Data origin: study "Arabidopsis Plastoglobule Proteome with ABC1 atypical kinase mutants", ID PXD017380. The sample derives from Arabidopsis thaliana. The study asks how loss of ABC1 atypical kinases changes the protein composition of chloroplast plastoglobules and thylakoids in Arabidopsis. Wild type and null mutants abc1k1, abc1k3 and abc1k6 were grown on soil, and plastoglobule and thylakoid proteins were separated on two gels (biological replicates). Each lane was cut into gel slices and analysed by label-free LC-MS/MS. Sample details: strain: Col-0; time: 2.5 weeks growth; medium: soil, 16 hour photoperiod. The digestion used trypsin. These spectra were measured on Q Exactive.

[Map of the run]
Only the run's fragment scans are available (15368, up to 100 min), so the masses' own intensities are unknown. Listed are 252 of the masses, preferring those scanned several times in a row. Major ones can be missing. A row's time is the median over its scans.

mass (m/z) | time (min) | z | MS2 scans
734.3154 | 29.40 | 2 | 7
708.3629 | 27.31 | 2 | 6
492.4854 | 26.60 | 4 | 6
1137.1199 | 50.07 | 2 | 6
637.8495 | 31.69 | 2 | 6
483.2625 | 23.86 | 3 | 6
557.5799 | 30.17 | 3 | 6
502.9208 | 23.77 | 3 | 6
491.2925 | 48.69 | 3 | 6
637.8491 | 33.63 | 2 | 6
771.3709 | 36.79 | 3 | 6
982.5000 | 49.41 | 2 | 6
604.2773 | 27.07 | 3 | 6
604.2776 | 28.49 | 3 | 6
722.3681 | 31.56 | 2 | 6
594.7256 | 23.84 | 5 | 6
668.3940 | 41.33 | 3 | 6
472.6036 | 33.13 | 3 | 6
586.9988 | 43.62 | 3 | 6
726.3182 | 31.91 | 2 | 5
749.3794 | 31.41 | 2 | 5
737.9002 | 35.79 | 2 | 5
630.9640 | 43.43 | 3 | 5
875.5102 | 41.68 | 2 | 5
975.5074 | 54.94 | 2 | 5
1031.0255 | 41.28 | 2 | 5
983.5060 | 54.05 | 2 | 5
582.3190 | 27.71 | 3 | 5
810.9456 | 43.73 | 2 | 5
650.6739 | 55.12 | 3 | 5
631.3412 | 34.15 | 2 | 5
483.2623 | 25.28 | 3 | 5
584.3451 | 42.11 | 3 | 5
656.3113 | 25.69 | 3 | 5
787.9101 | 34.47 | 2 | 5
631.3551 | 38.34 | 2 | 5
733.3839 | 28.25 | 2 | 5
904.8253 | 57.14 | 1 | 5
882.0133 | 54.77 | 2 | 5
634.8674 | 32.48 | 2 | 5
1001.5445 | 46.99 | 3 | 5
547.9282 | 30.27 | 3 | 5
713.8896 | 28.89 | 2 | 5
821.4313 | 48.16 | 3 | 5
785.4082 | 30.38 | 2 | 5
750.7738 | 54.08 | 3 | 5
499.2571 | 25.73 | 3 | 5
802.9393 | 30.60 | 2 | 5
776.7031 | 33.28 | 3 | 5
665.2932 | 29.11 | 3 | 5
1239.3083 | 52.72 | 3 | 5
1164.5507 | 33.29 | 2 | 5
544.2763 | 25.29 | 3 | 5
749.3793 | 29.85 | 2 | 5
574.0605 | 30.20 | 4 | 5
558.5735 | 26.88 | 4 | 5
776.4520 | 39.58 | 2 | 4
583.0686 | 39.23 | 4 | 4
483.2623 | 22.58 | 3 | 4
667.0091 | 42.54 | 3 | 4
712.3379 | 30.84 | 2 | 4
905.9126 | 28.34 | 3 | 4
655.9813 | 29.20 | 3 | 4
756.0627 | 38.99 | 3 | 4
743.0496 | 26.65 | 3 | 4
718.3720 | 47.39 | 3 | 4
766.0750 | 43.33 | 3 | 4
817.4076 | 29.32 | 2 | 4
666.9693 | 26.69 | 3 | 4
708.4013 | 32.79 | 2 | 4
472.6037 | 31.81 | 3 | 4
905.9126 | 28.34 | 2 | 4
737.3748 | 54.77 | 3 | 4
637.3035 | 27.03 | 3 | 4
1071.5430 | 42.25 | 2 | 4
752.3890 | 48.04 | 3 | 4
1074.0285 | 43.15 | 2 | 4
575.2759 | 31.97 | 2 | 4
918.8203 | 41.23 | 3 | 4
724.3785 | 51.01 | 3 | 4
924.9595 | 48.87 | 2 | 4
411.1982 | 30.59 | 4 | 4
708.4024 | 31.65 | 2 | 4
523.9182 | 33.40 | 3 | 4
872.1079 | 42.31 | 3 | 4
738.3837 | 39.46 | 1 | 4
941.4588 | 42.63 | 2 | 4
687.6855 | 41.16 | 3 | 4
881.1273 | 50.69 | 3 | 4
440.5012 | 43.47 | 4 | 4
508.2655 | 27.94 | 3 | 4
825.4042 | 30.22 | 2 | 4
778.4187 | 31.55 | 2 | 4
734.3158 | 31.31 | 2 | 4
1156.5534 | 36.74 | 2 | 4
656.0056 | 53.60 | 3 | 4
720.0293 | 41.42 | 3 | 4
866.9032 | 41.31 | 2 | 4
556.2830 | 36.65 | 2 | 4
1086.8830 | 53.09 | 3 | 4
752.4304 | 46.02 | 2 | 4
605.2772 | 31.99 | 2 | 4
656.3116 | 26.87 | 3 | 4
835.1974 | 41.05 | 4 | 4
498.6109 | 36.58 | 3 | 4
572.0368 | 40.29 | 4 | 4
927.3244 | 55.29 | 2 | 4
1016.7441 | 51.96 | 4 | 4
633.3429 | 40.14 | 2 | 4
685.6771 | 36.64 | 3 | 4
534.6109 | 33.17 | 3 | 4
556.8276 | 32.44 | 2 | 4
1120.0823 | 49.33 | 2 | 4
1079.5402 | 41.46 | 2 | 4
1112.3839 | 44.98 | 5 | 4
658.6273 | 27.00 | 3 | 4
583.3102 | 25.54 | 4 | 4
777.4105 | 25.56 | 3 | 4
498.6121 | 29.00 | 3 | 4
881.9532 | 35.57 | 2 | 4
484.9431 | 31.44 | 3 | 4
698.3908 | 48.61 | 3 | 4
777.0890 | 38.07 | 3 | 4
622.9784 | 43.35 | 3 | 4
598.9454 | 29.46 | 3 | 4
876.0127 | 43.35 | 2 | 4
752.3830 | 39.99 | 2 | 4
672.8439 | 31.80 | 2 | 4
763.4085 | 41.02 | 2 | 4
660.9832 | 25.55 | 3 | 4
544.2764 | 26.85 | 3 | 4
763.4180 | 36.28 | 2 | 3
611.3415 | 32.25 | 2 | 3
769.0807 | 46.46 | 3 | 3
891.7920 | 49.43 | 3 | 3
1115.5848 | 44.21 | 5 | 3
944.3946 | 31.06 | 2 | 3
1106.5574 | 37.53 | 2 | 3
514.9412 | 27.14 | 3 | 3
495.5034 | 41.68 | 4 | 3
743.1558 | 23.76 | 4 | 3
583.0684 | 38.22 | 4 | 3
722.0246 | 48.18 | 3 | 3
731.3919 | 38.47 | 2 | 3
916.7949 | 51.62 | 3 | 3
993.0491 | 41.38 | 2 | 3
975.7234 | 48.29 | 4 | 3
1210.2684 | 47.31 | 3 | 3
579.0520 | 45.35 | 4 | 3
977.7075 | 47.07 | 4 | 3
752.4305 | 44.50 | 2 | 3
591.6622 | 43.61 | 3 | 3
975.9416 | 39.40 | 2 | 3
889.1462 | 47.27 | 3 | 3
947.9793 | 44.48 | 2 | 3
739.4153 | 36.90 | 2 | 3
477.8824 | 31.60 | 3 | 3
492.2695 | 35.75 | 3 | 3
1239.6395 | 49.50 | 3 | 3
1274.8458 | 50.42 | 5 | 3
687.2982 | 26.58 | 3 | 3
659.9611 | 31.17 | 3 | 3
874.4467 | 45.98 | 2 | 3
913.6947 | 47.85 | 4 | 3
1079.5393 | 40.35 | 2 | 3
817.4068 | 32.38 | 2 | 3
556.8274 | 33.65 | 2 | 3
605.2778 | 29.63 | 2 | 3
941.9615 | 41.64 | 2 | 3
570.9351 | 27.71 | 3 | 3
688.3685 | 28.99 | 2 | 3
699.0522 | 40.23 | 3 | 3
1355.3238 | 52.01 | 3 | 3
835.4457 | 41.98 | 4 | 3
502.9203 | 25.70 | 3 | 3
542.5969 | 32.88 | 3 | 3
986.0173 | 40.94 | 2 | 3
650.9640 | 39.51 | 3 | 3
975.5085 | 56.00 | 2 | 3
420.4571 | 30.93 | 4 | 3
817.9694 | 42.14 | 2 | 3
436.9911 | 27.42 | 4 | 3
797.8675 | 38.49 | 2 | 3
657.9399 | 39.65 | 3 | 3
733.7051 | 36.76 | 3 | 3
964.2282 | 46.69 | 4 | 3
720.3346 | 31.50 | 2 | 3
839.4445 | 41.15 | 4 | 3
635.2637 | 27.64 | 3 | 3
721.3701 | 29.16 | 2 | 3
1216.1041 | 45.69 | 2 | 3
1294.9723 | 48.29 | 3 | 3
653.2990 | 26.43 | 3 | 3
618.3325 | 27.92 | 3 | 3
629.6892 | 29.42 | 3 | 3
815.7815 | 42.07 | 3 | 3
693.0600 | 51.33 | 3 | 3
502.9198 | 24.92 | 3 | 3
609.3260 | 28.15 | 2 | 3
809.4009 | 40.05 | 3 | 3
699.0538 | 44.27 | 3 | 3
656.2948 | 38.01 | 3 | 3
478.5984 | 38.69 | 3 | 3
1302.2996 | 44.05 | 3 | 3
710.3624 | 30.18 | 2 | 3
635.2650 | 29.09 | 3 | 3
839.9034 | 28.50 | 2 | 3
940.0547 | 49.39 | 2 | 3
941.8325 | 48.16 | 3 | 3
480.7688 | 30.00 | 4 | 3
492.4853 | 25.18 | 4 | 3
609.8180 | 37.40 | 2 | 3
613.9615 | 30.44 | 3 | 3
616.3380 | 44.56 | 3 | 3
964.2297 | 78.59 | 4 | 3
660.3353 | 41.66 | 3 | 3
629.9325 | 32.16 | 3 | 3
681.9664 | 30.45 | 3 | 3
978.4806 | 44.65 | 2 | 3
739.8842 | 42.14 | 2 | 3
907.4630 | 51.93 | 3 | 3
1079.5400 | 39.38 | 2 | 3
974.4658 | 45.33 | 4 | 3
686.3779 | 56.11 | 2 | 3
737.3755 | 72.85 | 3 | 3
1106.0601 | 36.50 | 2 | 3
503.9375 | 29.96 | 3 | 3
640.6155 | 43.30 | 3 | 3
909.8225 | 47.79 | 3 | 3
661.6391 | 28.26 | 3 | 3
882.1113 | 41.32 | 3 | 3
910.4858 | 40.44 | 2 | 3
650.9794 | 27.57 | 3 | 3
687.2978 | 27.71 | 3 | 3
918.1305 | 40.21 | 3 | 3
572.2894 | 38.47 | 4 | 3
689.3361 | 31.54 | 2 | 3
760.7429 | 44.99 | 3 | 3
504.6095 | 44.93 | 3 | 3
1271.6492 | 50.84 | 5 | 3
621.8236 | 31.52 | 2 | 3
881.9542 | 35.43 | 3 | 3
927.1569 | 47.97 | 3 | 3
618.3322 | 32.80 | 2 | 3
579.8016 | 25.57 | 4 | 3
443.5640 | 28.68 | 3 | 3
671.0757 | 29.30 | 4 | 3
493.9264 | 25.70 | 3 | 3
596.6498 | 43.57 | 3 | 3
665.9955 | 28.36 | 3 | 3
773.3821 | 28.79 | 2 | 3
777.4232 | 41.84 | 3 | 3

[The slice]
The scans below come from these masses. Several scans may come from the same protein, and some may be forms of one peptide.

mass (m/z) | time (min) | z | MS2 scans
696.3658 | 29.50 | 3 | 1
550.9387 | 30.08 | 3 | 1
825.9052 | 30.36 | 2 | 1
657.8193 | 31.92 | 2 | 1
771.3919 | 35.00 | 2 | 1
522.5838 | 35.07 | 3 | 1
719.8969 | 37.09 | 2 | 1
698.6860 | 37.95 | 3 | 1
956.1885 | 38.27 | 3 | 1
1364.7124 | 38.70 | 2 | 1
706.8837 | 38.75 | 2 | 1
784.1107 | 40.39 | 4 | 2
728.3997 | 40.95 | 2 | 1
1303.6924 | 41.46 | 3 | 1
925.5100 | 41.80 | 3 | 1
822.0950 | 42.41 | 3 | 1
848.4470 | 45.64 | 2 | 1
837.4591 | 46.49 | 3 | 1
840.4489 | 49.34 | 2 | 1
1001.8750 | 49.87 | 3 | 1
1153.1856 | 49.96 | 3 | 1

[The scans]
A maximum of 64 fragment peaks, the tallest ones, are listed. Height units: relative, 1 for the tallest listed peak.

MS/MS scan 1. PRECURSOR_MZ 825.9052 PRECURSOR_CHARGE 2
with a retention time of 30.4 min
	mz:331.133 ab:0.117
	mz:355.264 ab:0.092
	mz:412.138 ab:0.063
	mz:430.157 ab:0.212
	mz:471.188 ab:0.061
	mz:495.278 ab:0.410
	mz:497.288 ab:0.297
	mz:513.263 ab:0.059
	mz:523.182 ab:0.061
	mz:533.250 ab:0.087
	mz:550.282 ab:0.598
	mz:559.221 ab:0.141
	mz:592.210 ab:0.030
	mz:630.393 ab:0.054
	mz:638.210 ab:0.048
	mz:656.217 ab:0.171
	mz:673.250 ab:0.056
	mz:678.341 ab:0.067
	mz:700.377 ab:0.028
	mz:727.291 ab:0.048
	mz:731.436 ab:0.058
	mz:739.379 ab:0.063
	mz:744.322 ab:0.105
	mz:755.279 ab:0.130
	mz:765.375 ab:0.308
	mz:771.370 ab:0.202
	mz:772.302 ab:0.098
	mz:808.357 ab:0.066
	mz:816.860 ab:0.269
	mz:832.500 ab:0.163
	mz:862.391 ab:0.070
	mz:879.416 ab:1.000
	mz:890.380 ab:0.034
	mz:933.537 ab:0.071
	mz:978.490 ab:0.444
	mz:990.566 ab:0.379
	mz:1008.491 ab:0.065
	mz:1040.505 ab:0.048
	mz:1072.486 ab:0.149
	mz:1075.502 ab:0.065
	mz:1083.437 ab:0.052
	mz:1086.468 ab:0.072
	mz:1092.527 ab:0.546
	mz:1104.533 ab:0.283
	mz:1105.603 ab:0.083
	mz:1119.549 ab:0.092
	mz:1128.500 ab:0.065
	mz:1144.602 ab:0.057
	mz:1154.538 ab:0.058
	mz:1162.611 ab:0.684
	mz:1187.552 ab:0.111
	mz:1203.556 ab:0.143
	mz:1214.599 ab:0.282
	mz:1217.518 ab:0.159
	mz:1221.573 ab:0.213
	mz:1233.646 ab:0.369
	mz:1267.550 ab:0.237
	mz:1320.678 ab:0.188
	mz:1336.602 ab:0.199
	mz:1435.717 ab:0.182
Identified fragments:
* 630.393 = y6
* 731.436 = y7 +T
* 832.500 = y8 +T
* 933.537 = y9 +T
* 990.566 = y10 +G
* 1105.603 = y11 +D
* 1162.611 = y12 +G
* 1233.646 = y13 +A
* 1320.678 = y14 +S
* 1435.717 = y15 +D
* 1144.602 = y12-H2O
* 471.188 = b5-H2O
Leading candidate: TNDSAGDGTTTASILAR
Probability correct: 99%
Not ruled out: none
From: Chaperonin 60 subunit alpha 1, chloroplastic (CPN60A1, P21238)

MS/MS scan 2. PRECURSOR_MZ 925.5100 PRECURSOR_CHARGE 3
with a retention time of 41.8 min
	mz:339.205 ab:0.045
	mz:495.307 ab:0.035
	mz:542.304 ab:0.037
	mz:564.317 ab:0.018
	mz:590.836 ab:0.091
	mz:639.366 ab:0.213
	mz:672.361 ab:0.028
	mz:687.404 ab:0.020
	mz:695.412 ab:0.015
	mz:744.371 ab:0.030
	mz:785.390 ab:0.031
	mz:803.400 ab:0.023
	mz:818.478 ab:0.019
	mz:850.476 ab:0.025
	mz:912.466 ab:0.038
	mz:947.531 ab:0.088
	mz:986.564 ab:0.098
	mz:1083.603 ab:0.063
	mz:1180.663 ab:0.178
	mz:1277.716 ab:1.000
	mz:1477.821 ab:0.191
Identified fragments:
* 687.404 = y6
* 986.564 = y9 +LAD
* 1083.603 = y10 +P
* 542.304 = y10(2+)
* 1180.663 = y11 +P
* 590.836 = y11(2+)
* 1277.716 = y12 +P
* 639.366 = y12(2+)
* 1477.821 = y14 +SL
* 672.361 = b7
* 803.400 = b8 +M
* 339.205 = b4-H2O
* 785.390 = b8-H2O
Leading candidate: AALTSLDMPLQGVSLPPPLADKVEPSK
Probability correct: 90%
Not ruled out: none
From: Probable mitochondrial-processing peptidase subunit alpha-1, mitochondrial (MPPalpha1, Q9ZU25)

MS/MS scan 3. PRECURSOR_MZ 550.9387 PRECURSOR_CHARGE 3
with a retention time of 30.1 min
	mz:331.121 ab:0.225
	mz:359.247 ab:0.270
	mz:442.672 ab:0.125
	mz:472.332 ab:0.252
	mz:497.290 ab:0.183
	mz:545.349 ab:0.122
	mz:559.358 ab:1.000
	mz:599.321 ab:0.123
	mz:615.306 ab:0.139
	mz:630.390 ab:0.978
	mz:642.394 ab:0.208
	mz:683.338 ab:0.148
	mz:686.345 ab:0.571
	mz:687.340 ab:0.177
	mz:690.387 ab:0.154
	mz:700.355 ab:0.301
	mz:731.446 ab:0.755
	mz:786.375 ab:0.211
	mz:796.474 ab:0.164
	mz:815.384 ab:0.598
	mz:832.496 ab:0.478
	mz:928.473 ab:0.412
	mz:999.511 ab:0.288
Same neutral mass as scan 1, in a different charge state and at about the same time. The peaks in common include scan 1's y6, y7 and y8.
Identified fragments:
* 359.247 = y3 +LAR
* 472.332 = y4 +I
* 559.358 = y5 +S
* 630.390 = y6 +A
* 731.446 = y7 +T
* 832.496 = y8 +T
* 331.121 = b3 +TND
Leading candidate: TNDSAGDGTTTASILAR
Probability correct: 90%
Not ruled out: none
From: Chaperonin 60 subunit alpha 1, chloroplastic (CPN60A1, P21238)

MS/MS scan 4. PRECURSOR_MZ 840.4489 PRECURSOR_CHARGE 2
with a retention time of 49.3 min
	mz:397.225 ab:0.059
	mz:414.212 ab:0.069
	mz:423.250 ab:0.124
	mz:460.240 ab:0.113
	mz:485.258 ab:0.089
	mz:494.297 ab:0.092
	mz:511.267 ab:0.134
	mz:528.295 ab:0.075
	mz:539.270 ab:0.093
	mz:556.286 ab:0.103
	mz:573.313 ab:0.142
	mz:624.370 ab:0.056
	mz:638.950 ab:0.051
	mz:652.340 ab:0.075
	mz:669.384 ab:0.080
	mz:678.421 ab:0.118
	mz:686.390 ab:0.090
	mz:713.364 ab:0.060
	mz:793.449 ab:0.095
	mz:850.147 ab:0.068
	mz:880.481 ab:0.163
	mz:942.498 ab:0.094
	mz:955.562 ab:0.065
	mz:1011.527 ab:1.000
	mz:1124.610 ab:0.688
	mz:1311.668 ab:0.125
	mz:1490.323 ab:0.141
Identified fragments:
* 494.297 = y4
* 678.421 = y6 +IA
* 793.449 = y7 +D
* 397.225 = y7(2+)
* 880.481 = y8 +S
* 1011.527 = y9 +M
* 1124.610 = y10 +I
* 556.286 = b5
* 669.384 = b6 +I
* 539.270 = b5-NH3
* 652.340 = b6-NH3
* 528.295 = a5
* 414.212 = int. NWI
Leading candidate: LAANWIMSDIAAYLK
Probability correct: 90%
Not ruled out: none
From: Glutamyl-tRNA(Gln) amidotransferase subunit B, chloroplastic/mitochondrial (GATB, Q9FV81)

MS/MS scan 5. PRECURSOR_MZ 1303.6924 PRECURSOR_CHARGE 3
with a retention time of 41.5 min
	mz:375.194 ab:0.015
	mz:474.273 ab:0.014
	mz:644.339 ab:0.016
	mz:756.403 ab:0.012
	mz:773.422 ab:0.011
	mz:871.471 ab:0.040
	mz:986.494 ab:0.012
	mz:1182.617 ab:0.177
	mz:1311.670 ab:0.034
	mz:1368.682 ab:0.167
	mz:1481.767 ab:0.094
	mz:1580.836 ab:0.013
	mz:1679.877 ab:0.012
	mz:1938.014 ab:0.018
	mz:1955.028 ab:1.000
Identified fragments:
* 1182.617 = b10
* 1311.670 = b11 +E
* 1368.682 = b12 +G
* 1955.028 = b18
* 1679.877 = b31(2+)
* 1938.014 = b18-NH3
Leading candidate: TSFLYMGRLLEGFGVGIISYTVPVYIAEIAPQTM[+15.9949]R
Probability correct: 55%
Not ruled out: none
From: Sugar transporter ERD6-like 4 (At1g19450, Q93YP9), if the peptide is right

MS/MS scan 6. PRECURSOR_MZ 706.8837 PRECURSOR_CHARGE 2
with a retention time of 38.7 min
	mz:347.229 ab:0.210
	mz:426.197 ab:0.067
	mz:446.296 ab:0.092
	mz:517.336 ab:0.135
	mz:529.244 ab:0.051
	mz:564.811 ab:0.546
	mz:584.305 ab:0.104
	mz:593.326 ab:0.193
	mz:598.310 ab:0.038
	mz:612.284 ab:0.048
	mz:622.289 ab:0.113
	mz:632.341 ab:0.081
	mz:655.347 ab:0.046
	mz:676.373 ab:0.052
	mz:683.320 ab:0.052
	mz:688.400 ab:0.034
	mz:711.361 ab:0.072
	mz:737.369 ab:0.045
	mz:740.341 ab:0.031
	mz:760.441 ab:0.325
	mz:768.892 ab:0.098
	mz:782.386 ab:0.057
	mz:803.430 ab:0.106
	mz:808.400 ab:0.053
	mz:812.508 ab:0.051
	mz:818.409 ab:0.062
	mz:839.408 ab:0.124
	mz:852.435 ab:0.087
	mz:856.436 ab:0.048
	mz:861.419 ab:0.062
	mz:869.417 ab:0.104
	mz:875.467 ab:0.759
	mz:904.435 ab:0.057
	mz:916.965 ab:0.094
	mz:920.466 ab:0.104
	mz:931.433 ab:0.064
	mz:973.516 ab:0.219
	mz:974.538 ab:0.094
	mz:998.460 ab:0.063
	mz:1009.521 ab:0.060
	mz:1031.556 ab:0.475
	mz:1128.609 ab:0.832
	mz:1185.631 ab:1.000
Identified fragments:
* 347.229 = y3 +SLK
* 446.296 = y4 +V
* 517.336 = y5 +A
* 760.441 = y7 +GW
* 875.467 = y8 +D
* 974.538 = y9 +V
* 1031.556 = y10 +G
* 1128.609 = y11 +P
* 564.811 = y11(2+)
* 1185.631 = y12 +G
* 593.326 = y12(2+)
* 584.305 = y12-H2O(2+)
* 426.197 = int. PGVDG
* 612.284 = int. PGVDGW
Leading candidate: NLGPGVDGWAVSLK
Probability correct: 99%
Not ruled out: none
From: ADP,ATP carrier protein 1, chloroplastic (AATP1, Q39002) (or a close relative)

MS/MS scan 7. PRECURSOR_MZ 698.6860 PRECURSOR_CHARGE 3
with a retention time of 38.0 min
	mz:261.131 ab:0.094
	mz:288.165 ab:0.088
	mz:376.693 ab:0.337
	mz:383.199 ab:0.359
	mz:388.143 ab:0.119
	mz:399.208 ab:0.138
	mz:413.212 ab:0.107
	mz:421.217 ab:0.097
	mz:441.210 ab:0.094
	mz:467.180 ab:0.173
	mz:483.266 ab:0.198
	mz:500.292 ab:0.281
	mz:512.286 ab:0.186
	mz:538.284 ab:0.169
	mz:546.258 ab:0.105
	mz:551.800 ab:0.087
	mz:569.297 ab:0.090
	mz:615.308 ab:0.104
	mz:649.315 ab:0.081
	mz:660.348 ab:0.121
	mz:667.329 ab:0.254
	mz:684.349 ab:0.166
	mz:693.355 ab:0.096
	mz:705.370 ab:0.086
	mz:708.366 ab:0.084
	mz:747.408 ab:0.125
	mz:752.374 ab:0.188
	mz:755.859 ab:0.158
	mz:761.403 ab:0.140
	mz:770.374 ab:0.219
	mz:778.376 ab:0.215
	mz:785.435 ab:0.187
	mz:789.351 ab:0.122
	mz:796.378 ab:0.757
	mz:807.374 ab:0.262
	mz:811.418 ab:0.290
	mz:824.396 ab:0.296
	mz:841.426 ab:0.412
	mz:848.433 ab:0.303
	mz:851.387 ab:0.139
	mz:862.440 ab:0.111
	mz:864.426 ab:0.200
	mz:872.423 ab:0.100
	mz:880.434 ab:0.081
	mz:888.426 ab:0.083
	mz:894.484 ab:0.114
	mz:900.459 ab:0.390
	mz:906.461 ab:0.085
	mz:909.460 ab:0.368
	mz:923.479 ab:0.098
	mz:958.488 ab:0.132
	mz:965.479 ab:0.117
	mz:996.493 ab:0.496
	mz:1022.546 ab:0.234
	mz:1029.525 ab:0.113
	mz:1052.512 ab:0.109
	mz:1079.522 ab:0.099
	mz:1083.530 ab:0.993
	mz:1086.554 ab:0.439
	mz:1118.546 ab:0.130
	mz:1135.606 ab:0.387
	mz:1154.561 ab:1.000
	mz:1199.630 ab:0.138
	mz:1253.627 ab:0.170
Identified fragments:
* 538.284 = y4
* 667.329 = y5 +E
* 796.378 = y6 +E
* 909.460 = y7 +I
* 996.493 = y8 +S
* 1083.530 = y9 +S
* 1154.561 = y10 +A
* 1253.627 = y11 +V
* 848.433 = y16(2+)
* 512.286 = b5
* 569.297 = b6 +G
* 770.374 = b8 +NS
* 841.426 = b9 +A
* 261.131 = y4-NH3(2+)
* 649.315 = y5-H2O
* 778.376 = y6-H2O
* 752.374 = b8-H2O
* 824.396 = b9-NH3
Leading candidate: VNANIGNSAVASSIEEEVYK
Probability correct: 99%
Not ruled out: none
From: Phosphomethylpyrimidine synthase, chloroplastic (THIC, O82392)

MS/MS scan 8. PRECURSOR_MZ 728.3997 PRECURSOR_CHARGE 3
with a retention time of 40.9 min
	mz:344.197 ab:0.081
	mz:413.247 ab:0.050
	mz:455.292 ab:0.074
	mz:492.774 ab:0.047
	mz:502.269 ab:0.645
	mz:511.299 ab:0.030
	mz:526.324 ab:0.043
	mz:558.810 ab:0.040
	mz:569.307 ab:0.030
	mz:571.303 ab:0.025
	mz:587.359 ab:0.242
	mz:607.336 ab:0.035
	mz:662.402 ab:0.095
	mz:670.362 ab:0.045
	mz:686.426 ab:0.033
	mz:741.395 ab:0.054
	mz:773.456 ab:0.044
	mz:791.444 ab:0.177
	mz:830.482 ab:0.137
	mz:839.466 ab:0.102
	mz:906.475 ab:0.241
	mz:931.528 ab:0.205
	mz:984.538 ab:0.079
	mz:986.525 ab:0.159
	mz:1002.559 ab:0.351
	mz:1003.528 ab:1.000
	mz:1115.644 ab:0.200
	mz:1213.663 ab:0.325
Identified fragments:
* 1003.528 = y9
* 502.269 = y9(2+)
* 558.810 = y10(2+) +L
* 1213.663 = y11 +P
* 607.336 = y11(2+)
* 839.466 = b8-NH3
Leading candidate: GVRLLSETNPLTGDQGEIRK
Probability correct: 60%
Not ruled out: none
From: Peroxidase 21 (PER21, Q42580), if the peptide is right

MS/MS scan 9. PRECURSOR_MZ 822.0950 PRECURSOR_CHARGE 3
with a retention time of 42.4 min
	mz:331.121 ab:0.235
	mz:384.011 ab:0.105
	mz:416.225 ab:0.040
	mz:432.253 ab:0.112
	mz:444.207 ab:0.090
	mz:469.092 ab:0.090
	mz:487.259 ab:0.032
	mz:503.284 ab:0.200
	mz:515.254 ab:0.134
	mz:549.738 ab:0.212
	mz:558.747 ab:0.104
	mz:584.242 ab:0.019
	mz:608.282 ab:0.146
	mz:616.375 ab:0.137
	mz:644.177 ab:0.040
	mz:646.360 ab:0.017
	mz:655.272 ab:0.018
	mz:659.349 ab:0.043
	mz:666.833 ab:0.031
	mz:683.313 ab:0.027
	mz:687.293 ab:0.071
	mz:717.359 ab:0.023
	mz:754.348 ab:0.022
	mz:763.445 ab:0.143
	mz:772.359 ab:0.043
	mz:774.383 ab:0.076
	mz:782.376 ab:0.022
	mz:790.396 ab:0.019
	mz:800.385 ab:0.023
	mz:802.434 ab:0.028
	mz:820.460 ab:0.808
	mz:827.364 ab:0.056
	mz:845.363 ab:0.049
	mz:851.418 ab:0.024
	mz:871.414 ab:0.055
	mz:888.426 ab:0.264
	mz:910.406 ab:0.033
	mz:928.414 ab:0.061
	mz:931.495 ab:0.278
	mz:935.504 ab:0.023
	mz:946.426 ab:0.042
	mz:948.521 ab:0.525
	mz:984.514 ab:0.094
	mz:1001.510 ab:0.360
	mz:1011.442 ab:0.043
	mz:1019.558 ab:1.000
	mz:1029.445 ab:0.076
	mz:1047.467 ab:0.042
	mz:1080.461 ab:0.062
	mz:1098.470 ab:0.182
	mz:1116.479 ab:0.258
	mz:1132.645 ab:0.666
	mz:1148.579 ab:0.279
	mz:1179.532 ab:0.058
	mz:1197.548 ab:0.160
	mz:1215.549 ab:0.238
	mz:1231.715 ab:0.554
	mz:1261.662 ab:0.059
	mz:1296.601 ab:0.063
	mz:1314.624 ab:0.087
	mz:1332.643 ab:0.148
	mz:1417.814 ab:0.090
Identified fragments:
* 432.253 = y4
* 503.284 = y5 +A
* 616.375 = y6 +I
* 763.445 = y7 +F
* 820.460 = y8 +G
* 948.521 = y9 +Q
* 1019.558 = y10 +A
* 1132.645 = y11 +L
* 1231.715 = y12 +V
* 1417.814 = y14 +SV
* 331.121 = b3 +TND
* 444.207 = b4 +L
* 515.254 = b5 +A
* 687.293 = b7 +GD
* 845.363 = b9 +GT
* 946.426 = b10 +T
* 1047.467 = b11 +T
* 1332.643 = b14 +SVV
* 802.434 = y8-H2O
* 931.495 = y9-NH3
* 827.364 = b9-H2O
* 928.414 = b10-H2O
* 1029.445 = b11-H2O
* 1116.479 = b12-H2O
* 1215.549 = b13-H2O
* 1314.624 = b14-H2O
Leading candidate: TNDLAGDGTTTSVVLAQGFIAEGVK
Probability correct: 99%
Not ruled out: none
From: Chaperonin 60 subunit beta 1, chloroplastic (CPN60B1, P21240) (or a close relative)

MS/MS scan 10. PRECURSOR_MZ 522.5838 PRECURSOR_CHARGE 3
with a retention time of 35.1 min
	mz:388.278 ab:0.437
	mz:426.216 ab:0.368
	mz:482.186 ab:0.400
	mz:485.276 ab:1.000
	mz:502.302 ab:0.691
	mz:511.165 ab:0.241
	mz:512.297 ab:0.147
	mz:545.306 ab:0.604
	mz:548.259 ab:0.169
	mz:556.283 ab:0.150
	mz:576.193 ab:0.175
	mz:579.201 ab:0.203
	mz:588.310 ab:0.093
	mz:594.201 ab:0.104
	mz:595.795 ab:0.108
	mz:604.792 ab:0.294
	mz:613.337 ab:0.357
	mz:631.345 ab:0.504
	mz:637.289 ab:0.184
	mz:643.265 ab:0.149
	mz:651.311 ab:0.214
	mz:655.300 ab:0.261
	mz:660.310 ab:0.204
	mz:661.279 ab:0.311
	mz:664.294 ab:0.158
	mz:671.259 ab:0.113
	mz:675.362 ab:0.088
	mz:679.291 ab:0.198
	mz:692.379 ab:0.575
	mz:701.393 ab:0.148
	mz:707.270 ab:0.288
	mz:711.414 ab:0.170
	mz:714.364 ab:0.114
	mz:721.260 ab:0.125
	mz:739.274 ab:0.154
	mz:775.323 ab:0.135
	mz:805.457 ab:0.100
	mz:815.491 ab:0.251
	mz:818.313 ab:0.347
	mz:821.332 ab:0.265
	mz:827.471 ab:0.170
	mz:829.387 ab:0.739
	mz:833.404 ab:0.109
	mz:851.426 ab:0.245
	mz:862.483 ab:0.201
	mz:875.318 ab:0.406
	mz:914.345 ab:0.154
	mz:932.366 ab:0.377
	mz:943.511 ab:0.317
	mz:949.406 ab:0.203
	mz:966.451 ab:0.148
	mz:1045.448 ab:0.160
Identified fragments:
* 502.302 = y5
* 631.345 = y6 +E
* 827.471 = y8 +PV
* 966.451 = y9 +D[+23.9581]
* 548.259 = y10(2+) +E
* 604.792 = y11(2+) +L
* 739.274 = b6
* 485.276 = y5-NH3
* 613.337 = y6-H2O
* 595.795 = y11-H2O(2+)
* 660.310 = y12-H2O(2+)
* 721.260 = b6-H2O
* 818.313 = b7-H2O
* 511.165 = int. ELED[+23.9581]
Leading candidate: EVELEDPVENIGAK and an aluminium ion in place of three protons (+23.958 Da), position not fixed by the fragments
Probability correct: 40%
Not ruled out: none
From: Chaperonin 60 subunit beta 1, chloroplastic (CPN60B1, P21240) (or a close relative), if the peptide is right

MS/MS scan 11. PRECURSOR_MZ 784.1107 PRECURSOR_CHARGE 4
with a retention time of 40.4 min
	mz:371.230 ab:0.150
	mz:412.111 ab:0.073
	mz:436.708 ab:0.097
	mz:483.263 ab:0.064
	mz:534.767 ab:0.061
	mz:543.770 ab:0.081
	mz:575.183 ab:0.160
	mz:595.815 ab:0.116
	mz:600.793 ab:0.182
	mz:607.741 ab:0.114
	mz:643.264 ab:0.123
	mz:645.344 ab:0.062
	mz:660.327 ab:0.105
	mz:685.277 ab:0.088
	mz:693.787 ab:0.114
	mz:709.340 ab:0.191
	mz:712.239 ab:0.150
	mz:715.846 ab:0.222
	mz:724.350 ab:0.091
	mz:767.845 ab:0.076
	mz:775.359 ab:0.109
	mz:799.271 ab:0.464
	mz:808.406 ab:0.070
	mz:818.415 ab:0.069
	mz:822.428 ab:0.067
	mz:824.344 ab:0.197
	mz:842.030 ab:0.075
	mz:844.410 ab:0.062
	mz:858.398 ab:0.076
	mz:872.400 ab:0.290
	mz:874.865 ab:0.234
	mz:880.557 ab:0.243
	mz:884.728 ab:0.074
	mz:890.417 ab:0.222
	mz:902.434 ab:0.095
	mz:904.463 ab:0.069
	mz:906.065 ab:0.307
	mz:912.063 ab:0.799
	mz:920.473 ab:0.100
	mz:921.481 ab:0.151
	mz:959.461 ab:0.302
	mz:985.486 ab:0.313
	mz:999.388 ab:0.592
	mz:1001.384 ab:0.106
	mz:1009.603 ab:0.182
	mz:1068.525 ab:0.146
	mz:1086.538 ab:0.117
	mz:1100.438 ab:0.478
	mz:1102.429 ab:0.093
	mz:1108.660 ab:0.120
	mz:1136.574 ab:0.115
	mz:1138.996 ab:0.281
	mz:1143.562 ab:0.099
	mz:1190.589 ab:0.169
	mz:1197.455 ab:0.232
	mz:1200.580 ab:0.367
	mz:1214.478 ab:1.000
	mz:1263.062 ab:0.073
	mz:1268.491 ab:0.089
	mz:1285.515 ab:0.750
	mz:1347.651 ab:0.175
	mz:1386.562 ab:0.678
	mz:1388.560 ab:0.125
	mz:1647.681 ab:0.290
Identified fragments: none
Leading candidate: unknown

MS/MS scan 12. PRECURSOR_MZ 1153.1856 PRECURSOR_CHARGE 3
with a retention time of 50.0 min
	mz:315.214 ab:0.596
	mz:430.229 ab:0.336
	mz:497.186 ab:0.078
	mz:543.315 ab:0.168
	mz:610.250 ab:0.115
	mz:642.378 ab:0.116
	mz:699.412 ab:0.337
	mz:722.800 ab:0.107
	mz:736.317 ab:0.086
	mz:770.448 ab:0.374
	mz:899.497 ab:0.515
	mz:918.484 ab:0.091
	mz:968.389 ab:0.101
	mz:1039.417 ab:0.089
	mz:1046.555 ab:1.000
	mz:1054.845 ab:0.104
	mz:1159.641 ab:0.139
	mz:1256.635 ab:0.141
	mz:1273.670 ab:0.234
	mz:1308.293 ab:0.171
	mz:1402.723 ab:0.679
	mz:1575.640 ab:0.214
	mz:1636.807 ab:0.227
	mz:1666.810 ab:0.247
Identified fragments:
* 430.229 = y4
* 543.315 = y5 +I
* 642.378 = y6 +V
* 699.412 = y7 +G
* 770.448 = y8 +A
* 899.497 = y9 +E
* 1046.555 = y10 +F
* 1159.641 = y11 +L
* 1273.670 = y12 +N
* 1402.723 = y13 +E
* 1666.810 = y15 +TY
* 610.250 = b5
* 1039.417 = b8 +WEN
* 1575.640 = b13
* 1256.635 = y12-NH3
Leading candidate: IM[+15.9949]FSDWENGYNAMTDTYENLFEAGVIDPAK
Probability correct: 85%
Not ruled out: none
From: Chaperonin 60 subunit alpha 1, chloroplastic (CPN60A1, P21238)

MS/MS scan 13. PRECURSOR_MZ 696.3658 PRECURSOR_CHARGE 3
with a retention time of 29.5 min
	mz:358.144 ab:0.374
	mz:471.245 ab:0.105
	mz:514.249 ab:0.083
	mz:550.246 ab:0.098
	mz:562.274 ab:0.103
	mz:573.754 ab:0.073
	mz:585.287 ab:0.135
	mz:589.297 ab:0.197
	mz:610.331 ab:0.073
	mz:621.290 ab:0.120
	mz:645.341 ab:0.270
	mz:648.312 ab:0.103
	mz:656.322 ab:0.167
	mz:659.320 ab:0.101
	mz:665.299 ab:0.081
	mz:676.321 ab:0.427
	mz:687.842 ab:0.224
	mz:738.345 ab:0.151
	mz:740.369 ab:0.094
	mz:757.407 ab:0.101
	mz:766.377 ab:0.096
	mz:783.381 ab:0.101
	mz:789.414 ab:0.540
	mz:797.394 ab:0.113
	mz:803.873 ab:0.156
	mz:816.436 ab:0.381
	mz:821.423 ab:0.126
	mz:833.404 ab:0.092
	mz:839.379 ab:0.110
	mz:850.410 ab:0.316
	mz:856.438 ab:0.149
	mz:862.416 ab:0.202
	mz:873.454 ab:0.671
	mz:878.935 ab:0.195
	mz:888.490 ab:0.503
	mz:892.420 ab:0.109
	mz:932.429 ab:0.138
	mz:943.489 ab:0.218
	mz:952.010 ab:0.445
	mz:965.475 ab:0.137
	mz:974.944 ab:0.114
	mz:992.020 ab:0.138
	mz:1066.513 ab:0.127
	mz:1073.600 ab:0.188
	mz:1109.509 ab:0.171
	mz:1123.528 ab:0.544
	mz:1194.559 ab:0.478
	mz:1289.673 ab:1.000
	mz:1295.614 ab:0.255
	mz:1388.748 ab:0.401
Identified fragments:
* 589.297 = y5
* 789.414 = y7 +LS
* 888.490 = y8 +V
* 1073.600 = y9 +K[+57.0215]
* 1289.673 = y11 +SE
* 645.341 = y11(2+)
* 1388.748 = y12 +V
* 816.436 = y15(2+) +GSV
* 873.454 = y16(2+) +N
Leading candidate: NAGVNGSVVSEK[+57.0215]VLSNDNVK
Probability correct: 40%
Not ruled out: none
From: Chaperonin 60 subunit beta 1, chloroplastic (CPN60B1, P21240), if the peptide is right

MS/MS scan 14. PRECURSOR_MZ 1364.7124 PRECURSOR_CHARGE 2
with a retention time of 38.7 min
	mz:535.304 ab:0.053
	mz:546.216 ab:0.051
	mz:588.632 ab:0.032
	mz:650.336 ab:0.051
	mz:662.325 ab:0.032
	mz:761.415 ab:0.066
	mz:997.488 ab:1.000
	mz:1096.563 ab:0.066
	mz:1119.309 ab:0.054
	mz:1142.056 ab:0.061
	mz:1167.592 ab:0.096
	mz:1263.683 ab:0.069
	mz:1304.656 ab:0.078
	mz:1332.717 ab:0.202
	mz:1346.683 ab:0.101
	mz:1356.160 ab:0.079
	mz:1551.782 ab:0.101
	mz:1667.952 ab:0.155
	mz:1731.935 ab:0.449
Identified fragments:
* 535.304 = y5
* 650.336 = y6 +D
* 997.488 = y9 +PSY
* 1096.563 = y10 +V
* 1167.592 = y11 +A
* 1551.782 = y15
* 1731.935 = b17
* 1142.056 = y22-H2O(2+)
* 1332.717 = parent-CH4SO(2+)
Leading candidate: VISKPLTM[+15.9949]GSFGDVLAVPSYDTISSK
Probability correct: 60%
Not ruled out: none
From: Probable mitochondrial-processing peptidase subunit alpha-1, mitochondrial (MPPalpha1, Q9ZU25), if the peptide is right

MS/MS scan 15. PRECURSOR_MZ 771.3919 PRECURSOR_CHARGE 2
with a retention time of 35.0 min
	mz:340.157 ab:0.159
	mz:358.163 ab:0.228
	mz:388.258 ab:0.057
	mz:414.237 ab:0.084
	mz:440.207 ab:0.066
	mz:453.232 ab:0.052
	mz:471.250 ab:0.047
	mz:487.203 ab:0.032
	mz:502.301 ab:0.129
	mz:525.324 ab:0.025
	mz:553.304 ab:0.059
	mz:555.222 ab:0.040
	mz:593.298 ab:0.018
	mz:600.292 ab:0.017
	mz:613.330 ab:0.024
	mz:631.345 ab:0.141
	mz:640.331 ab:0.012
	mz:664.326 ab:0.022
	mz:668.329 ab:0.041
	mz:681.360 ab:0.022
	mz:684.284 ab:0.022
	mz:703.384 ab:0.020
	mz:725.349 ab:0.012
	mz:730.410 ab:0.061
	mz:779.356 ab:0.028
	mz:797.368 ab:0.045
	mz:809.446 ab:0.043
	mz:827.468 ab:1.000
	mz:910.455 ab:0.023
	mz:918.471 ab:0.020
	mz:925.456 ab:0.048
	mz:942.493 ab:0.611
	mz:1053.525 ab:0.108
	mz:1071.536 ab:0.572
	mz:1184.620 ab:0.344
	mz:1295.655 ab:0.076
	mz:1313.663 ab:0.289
Identified fragments:
* 388.258 = y4
* 502.301 = y5 +N
* 631.345 = y6 +E
* 730.410 = y7 +V
* 827.468 = y8 +P
* 414.237 = y8(2+)
* 942.493 = y9 +D
* 1071.536 = y10 +E
* 1184.620 = y11 +L
* 1313.663 = y12 +E
* 358.163 = b3 +EVE
* 471.250 = b4 +L
* 600.292 = b5 +E
* 613.330 = y6-H2O
* 1053.525 = y10-H2O
* 1295.655 = y12-H2O
* 453.232 = b4-H2O
* 487.203 = int. ELED
* 553.304 = int. PVENI
Leading candidate: EVELEDPVENIGAK
Probability correct: 99%
Not ruled out: none
From: Chaperonin 60 subunit beta 1, chloroplastic (CPN60B1, P21240) (or a close relative)

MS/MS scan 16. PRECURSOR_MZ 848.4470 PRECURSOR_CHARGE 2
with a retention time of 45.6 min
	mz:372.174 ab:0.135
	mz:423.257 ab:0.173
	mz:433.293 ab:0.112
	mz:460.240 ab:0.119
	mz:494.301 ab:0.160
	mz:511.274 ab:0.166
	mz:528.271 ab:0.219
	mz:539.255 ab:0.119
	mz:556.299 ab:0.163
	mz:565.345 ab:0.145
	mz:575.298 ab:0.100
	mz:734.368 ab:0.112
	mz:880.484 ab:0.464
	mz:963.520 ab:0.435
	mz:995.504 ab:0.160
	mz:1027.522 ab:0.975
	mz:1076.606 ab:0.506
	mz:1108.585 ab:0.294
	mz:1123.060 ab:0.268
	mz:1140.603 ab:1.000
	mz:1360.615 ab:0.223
Compared with scan 4, the neutral mass is about 16.00 Da heavier. Shared peaks include that scan's b5, y4 and y8. Shifted by that mass: that scan's y9 to 1027.522, y10 to 1140.603.
Identified fragments:
* 423.257 = y3 +YLK
* 494.301 = y4 +A
* 565.345 = y5 +A
* 880.484 = y8 +SDI
* 1027.522 = y9 +M[+15.9949]
* 1140.603 = y10 +I
* 556.299 = b5
* 963.520 = y9-CH4SO
* 1076.606 = y10-CH4SO
Leading candidate: LAANWIM[+15.9949]SDIAAYLK
Probability correct: 90%
Not ruled out: none
From: Glutamyl-tRNA(Gln) amidotransferase subunit B, chloroplastic/mitochondrial (GATB, Q9FV81)

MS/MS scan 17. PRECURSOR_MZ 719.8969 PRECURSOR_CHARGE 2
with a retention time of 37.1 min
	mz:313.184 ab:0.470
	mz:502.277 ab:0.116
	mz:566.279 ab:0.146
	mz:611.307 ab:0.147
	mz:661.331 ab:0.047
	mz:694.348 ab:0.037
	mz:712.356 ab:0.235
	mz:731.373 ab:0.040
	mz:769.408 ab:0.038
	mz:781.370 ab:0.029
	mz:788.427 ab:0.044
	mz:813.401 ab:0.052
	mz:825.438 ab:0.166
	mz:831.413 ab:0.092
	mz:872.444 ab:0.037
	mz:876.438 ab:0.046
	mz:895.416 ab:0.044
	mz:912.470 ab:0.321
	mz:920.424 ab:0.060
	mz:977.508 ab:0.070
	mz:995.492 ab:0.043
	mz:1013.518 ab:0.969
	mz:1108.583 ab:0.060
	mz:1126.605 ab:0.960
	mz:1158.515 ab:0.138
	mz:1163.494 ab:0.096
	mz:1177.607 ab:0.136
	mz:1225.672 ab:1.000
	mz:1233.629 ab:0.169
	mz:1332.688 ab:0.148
Identified fragments:
* 611.307 = y5
* 712.356 = y6 +T
* 825.438 = y7 +L
* 912.470 = y8 +S
* 1013.518 = y9 +T
* 1126.605 = y10 +I
* 1225.672 = y11 +V
* 694.348 = y6-H2O
* 1108.583 = y10-H2O
Leading candidate: NVVITSLTFETSK
Probability correct: 99%
Not ruled out: none
From: Jacalin-related lectin 23 (JAL23, O80948)

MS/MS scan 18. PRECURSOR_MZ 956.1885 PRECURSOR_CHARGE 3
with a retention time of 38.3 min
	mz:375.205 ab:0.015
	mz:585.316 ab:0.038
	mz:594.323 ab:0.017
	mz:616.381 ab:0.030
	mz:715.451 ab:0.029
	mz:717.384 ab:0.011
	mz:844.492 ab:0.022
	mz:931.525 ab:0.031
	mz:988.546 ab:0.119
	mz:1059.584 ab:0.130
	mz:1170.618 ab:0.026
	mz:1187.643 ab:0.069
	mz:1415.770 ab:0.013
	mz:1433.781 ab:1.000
Identified fragments:
* 1059.584 = y10
* 1187.643 = y11 +Q
* 594.323 = y11(2+)
* 1170.618 = y11-NH3
* 585.316 = y11-H2O(2+)
Leading candidate: MLNLPGVVHTLVRTM[+15.9949]QVSPELSGRSK selected as M+1
Probability correct: 30%
Not ruled out: none

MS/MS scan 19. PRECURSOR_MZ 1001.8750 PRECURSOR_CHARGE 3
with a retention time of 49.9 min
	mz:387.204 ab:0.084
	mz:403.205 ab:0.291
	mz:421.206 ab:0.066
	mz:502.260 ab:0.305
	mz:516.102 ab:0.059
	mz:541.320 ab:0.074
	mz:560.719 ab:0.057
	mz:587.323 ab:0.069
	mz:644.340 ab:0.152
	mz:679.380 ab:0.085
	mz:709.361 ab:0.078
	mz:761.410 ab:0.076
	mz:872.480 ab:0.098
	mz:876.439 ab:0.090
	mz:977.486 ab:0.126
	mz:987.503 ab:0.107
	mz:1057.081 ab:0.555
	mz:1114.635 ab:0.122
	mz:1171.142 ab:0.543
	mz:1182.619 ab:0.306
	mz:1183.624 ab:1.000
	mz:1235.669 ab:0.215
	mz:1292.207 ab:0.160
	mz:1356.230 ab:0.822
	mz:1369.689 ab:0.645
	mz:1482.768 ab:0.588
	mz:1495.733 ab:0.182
Identified fragments: none
Leading candidate: unassigned

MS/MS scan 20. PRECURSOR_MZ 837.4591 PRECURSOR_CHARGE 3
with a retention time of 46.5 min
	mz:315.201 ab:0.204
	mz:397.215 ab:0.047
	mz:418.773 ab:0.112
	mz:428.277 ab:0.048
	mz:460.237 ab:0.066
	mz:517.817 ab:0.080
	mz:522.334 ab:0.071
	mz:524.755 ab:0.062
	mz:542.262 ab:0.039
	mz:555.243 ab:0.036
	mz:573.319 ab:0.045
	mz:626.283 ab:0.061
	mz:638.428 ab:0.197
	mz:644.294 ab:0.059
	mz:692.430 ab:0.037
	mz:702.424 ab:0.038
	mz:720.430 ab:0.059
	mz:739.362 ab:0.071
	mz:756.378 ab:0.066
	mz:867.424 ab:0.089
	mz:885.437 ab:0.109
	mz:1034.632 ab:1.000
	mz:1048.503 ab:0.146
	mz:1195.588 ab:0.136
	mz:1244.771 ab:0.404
Identified fragments:
* 638.428 = y6
* 418.773 = y8(2+) +PT
* 1034.632 = y10 +PT
* 517.817 = y10(2+)
* 1244.771 = y12 +PI
* 644.294 = b7
* 885.437 = b10 +LGA
* 1048.503 = b11 +Y
* 555.243 = b6-H2O
* 626.283 = b7-H2O
* 739.362 = b8-H2O
* 867.424 = b10-H2O
* 522.334 = int. PTPII
Leading candidate: EGSAIDALGAYFAPIPTPTPIIPAK
Probability correct: 90%
Not ruled out: none
From: Jacalin-related lectin 23 (JAL23, O80948)

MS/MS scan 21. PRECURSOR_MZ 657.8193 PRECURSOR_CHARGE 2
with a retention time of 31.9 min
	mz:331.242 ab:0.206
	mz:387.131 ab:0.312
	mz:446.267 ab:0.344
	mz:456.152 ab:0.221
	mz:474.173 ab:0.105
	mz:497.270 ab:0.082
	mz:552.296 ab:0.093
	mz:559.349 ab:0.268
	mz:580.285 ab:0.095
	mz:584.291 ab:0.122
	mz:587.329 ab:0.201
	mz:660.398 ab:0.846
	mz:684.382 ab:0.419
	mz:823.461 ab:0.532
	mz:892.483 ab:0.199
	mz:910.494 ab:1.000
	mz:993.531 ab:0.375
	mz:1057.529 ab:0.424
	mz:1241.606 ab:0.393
Identified fragments:
* 446.267 = y4
* 559.349 = y5 +I
* 660.398 = y6 +T
* 823.461 = y7 +Y
* 910.494 = y8 +S
* 1057.529 = y9 +M[+15.9949]
* 892.483 = y8-H2O
* 993.531 = y9-CH4SO
* 584.291 = y10-H2O(2+)
* 474.173 = b4-H2O
Leading candidate: EQM[+15.9949]SYTIDALK
Probability correct: 99%
Not ruled out: none
From: Probable mitochondrial-processing peptidase subunit alpha-1, mitochondrial (MPPalpha1, Q9ZU25)

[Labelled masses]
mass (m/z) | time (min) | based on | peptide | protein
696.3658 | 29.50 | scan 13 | NAGVNGSVVSEK[+57.0215]VLSNDNVK (only a guess) | CPN60B1, if the peptide is right
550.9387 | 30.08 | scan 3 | TNDSAGDGTTTASILAR | CPN60A1
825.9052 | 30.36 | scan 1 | TNDSAGDGTTTASILAR | CPN60A1
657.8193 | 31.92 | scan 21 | EQM[+15.9949]SYTIDALK | MPPalpha1
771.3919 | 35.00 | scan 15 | EVELEDPVENIGAK | CPN60B1 (or a close relative)
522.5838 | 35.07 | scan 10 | EVELEDPVENIGAK, carrying an aluminium ion in place of three protons (+23.958 Da) at an undetermined site (only a guess) | CPN60B1 (or a close relative), if the peptide is right
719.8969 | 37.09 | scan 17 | NVVITSLTFETSK | JAL23
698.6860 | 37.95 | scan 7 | VNANIGNSAVASSIEEEVYK | THIC
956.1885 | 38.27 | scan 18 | MLNLPGVVHTLVRTM[+15.9949]QVSPELSGRSK selected as M+1 (only a guess) | -
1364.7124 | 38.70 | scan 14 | VISKPLTM[+15.9949]GSFGDVLAVPSYDTISSK (uncertain) | MPPalpha1, if the peptide is right
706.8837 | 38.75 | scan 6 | NLGPGVDGWAVSLK | AATP1 (or a close relative)
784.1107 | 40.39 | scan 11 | no label | -
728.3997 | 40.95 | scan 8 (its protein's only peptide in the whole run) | GVRLLSETNPLTGDQGEIRK (uncertain) | PER21, if the peptide is right (rests on one peptide)
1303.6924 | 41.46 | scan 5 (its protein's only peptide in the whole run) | TSFLYMGRLLEGFGVGIISYTVPVYIAEIAPQTM[+15.9949]R (uncertain) | At1g19450, if the peptide is right (rests on one peptide)
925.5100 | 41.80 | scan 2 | AALTSLDMPLQGVSLPPPLADKVEPSK | MPPalpha1
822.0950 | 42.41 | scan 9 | TNDLAGDGTTTSVVLAQGFIAEGVK | CPN60B1 (or a close relative)
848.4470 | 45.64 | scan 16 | LAANWIM[+15.9949]SDIAAYLK | GATB
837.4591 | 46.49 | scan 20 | EGSAIDALGAYFAPIPTPTPIIPAK | JAL23
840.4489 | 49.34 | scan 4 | LAANWIMSDIAAYLK | GATB
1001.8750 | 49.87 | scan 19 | no label | -
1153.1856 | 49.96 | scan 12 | IM[+15.9949]FSDWENGYNAMTDTYENLFEAGVIDPAK | CPN60A1

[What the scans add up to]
- Scans 1, 3 and 12: 2 peptides of Chaperonin 60 subunit alpha 1, chloroplastic (CPN60A1, P21238). These scans cover residues 125-141 and 515-544 of its 586 residues.
- Scans 2 and 21: 2 peptides of Probable mitochondrial-processing peptidase subunit alpha-1, mitochondrial (MPPalpha1, Q9ZU25). These scans cover residues 51-77 and 157-167 of its 503 residues. Scan 14 may belong here too.
- Scans 9 and 15: 2 peptides of Chaperonin 60 subunit beta 1, chloroplastic (CPN60B1, P21240). These scans cover residues 114-127 and 136-160 of its 600 residues. Each could also come from a close relative. Scans 10 and 13 may belong here too.
- Scans 17 and 20: 2 peptides of Jacalin-related lectin 23 (JAL23, O80948). These scans cover residues 247-259 and 289-313 of its 459 residues.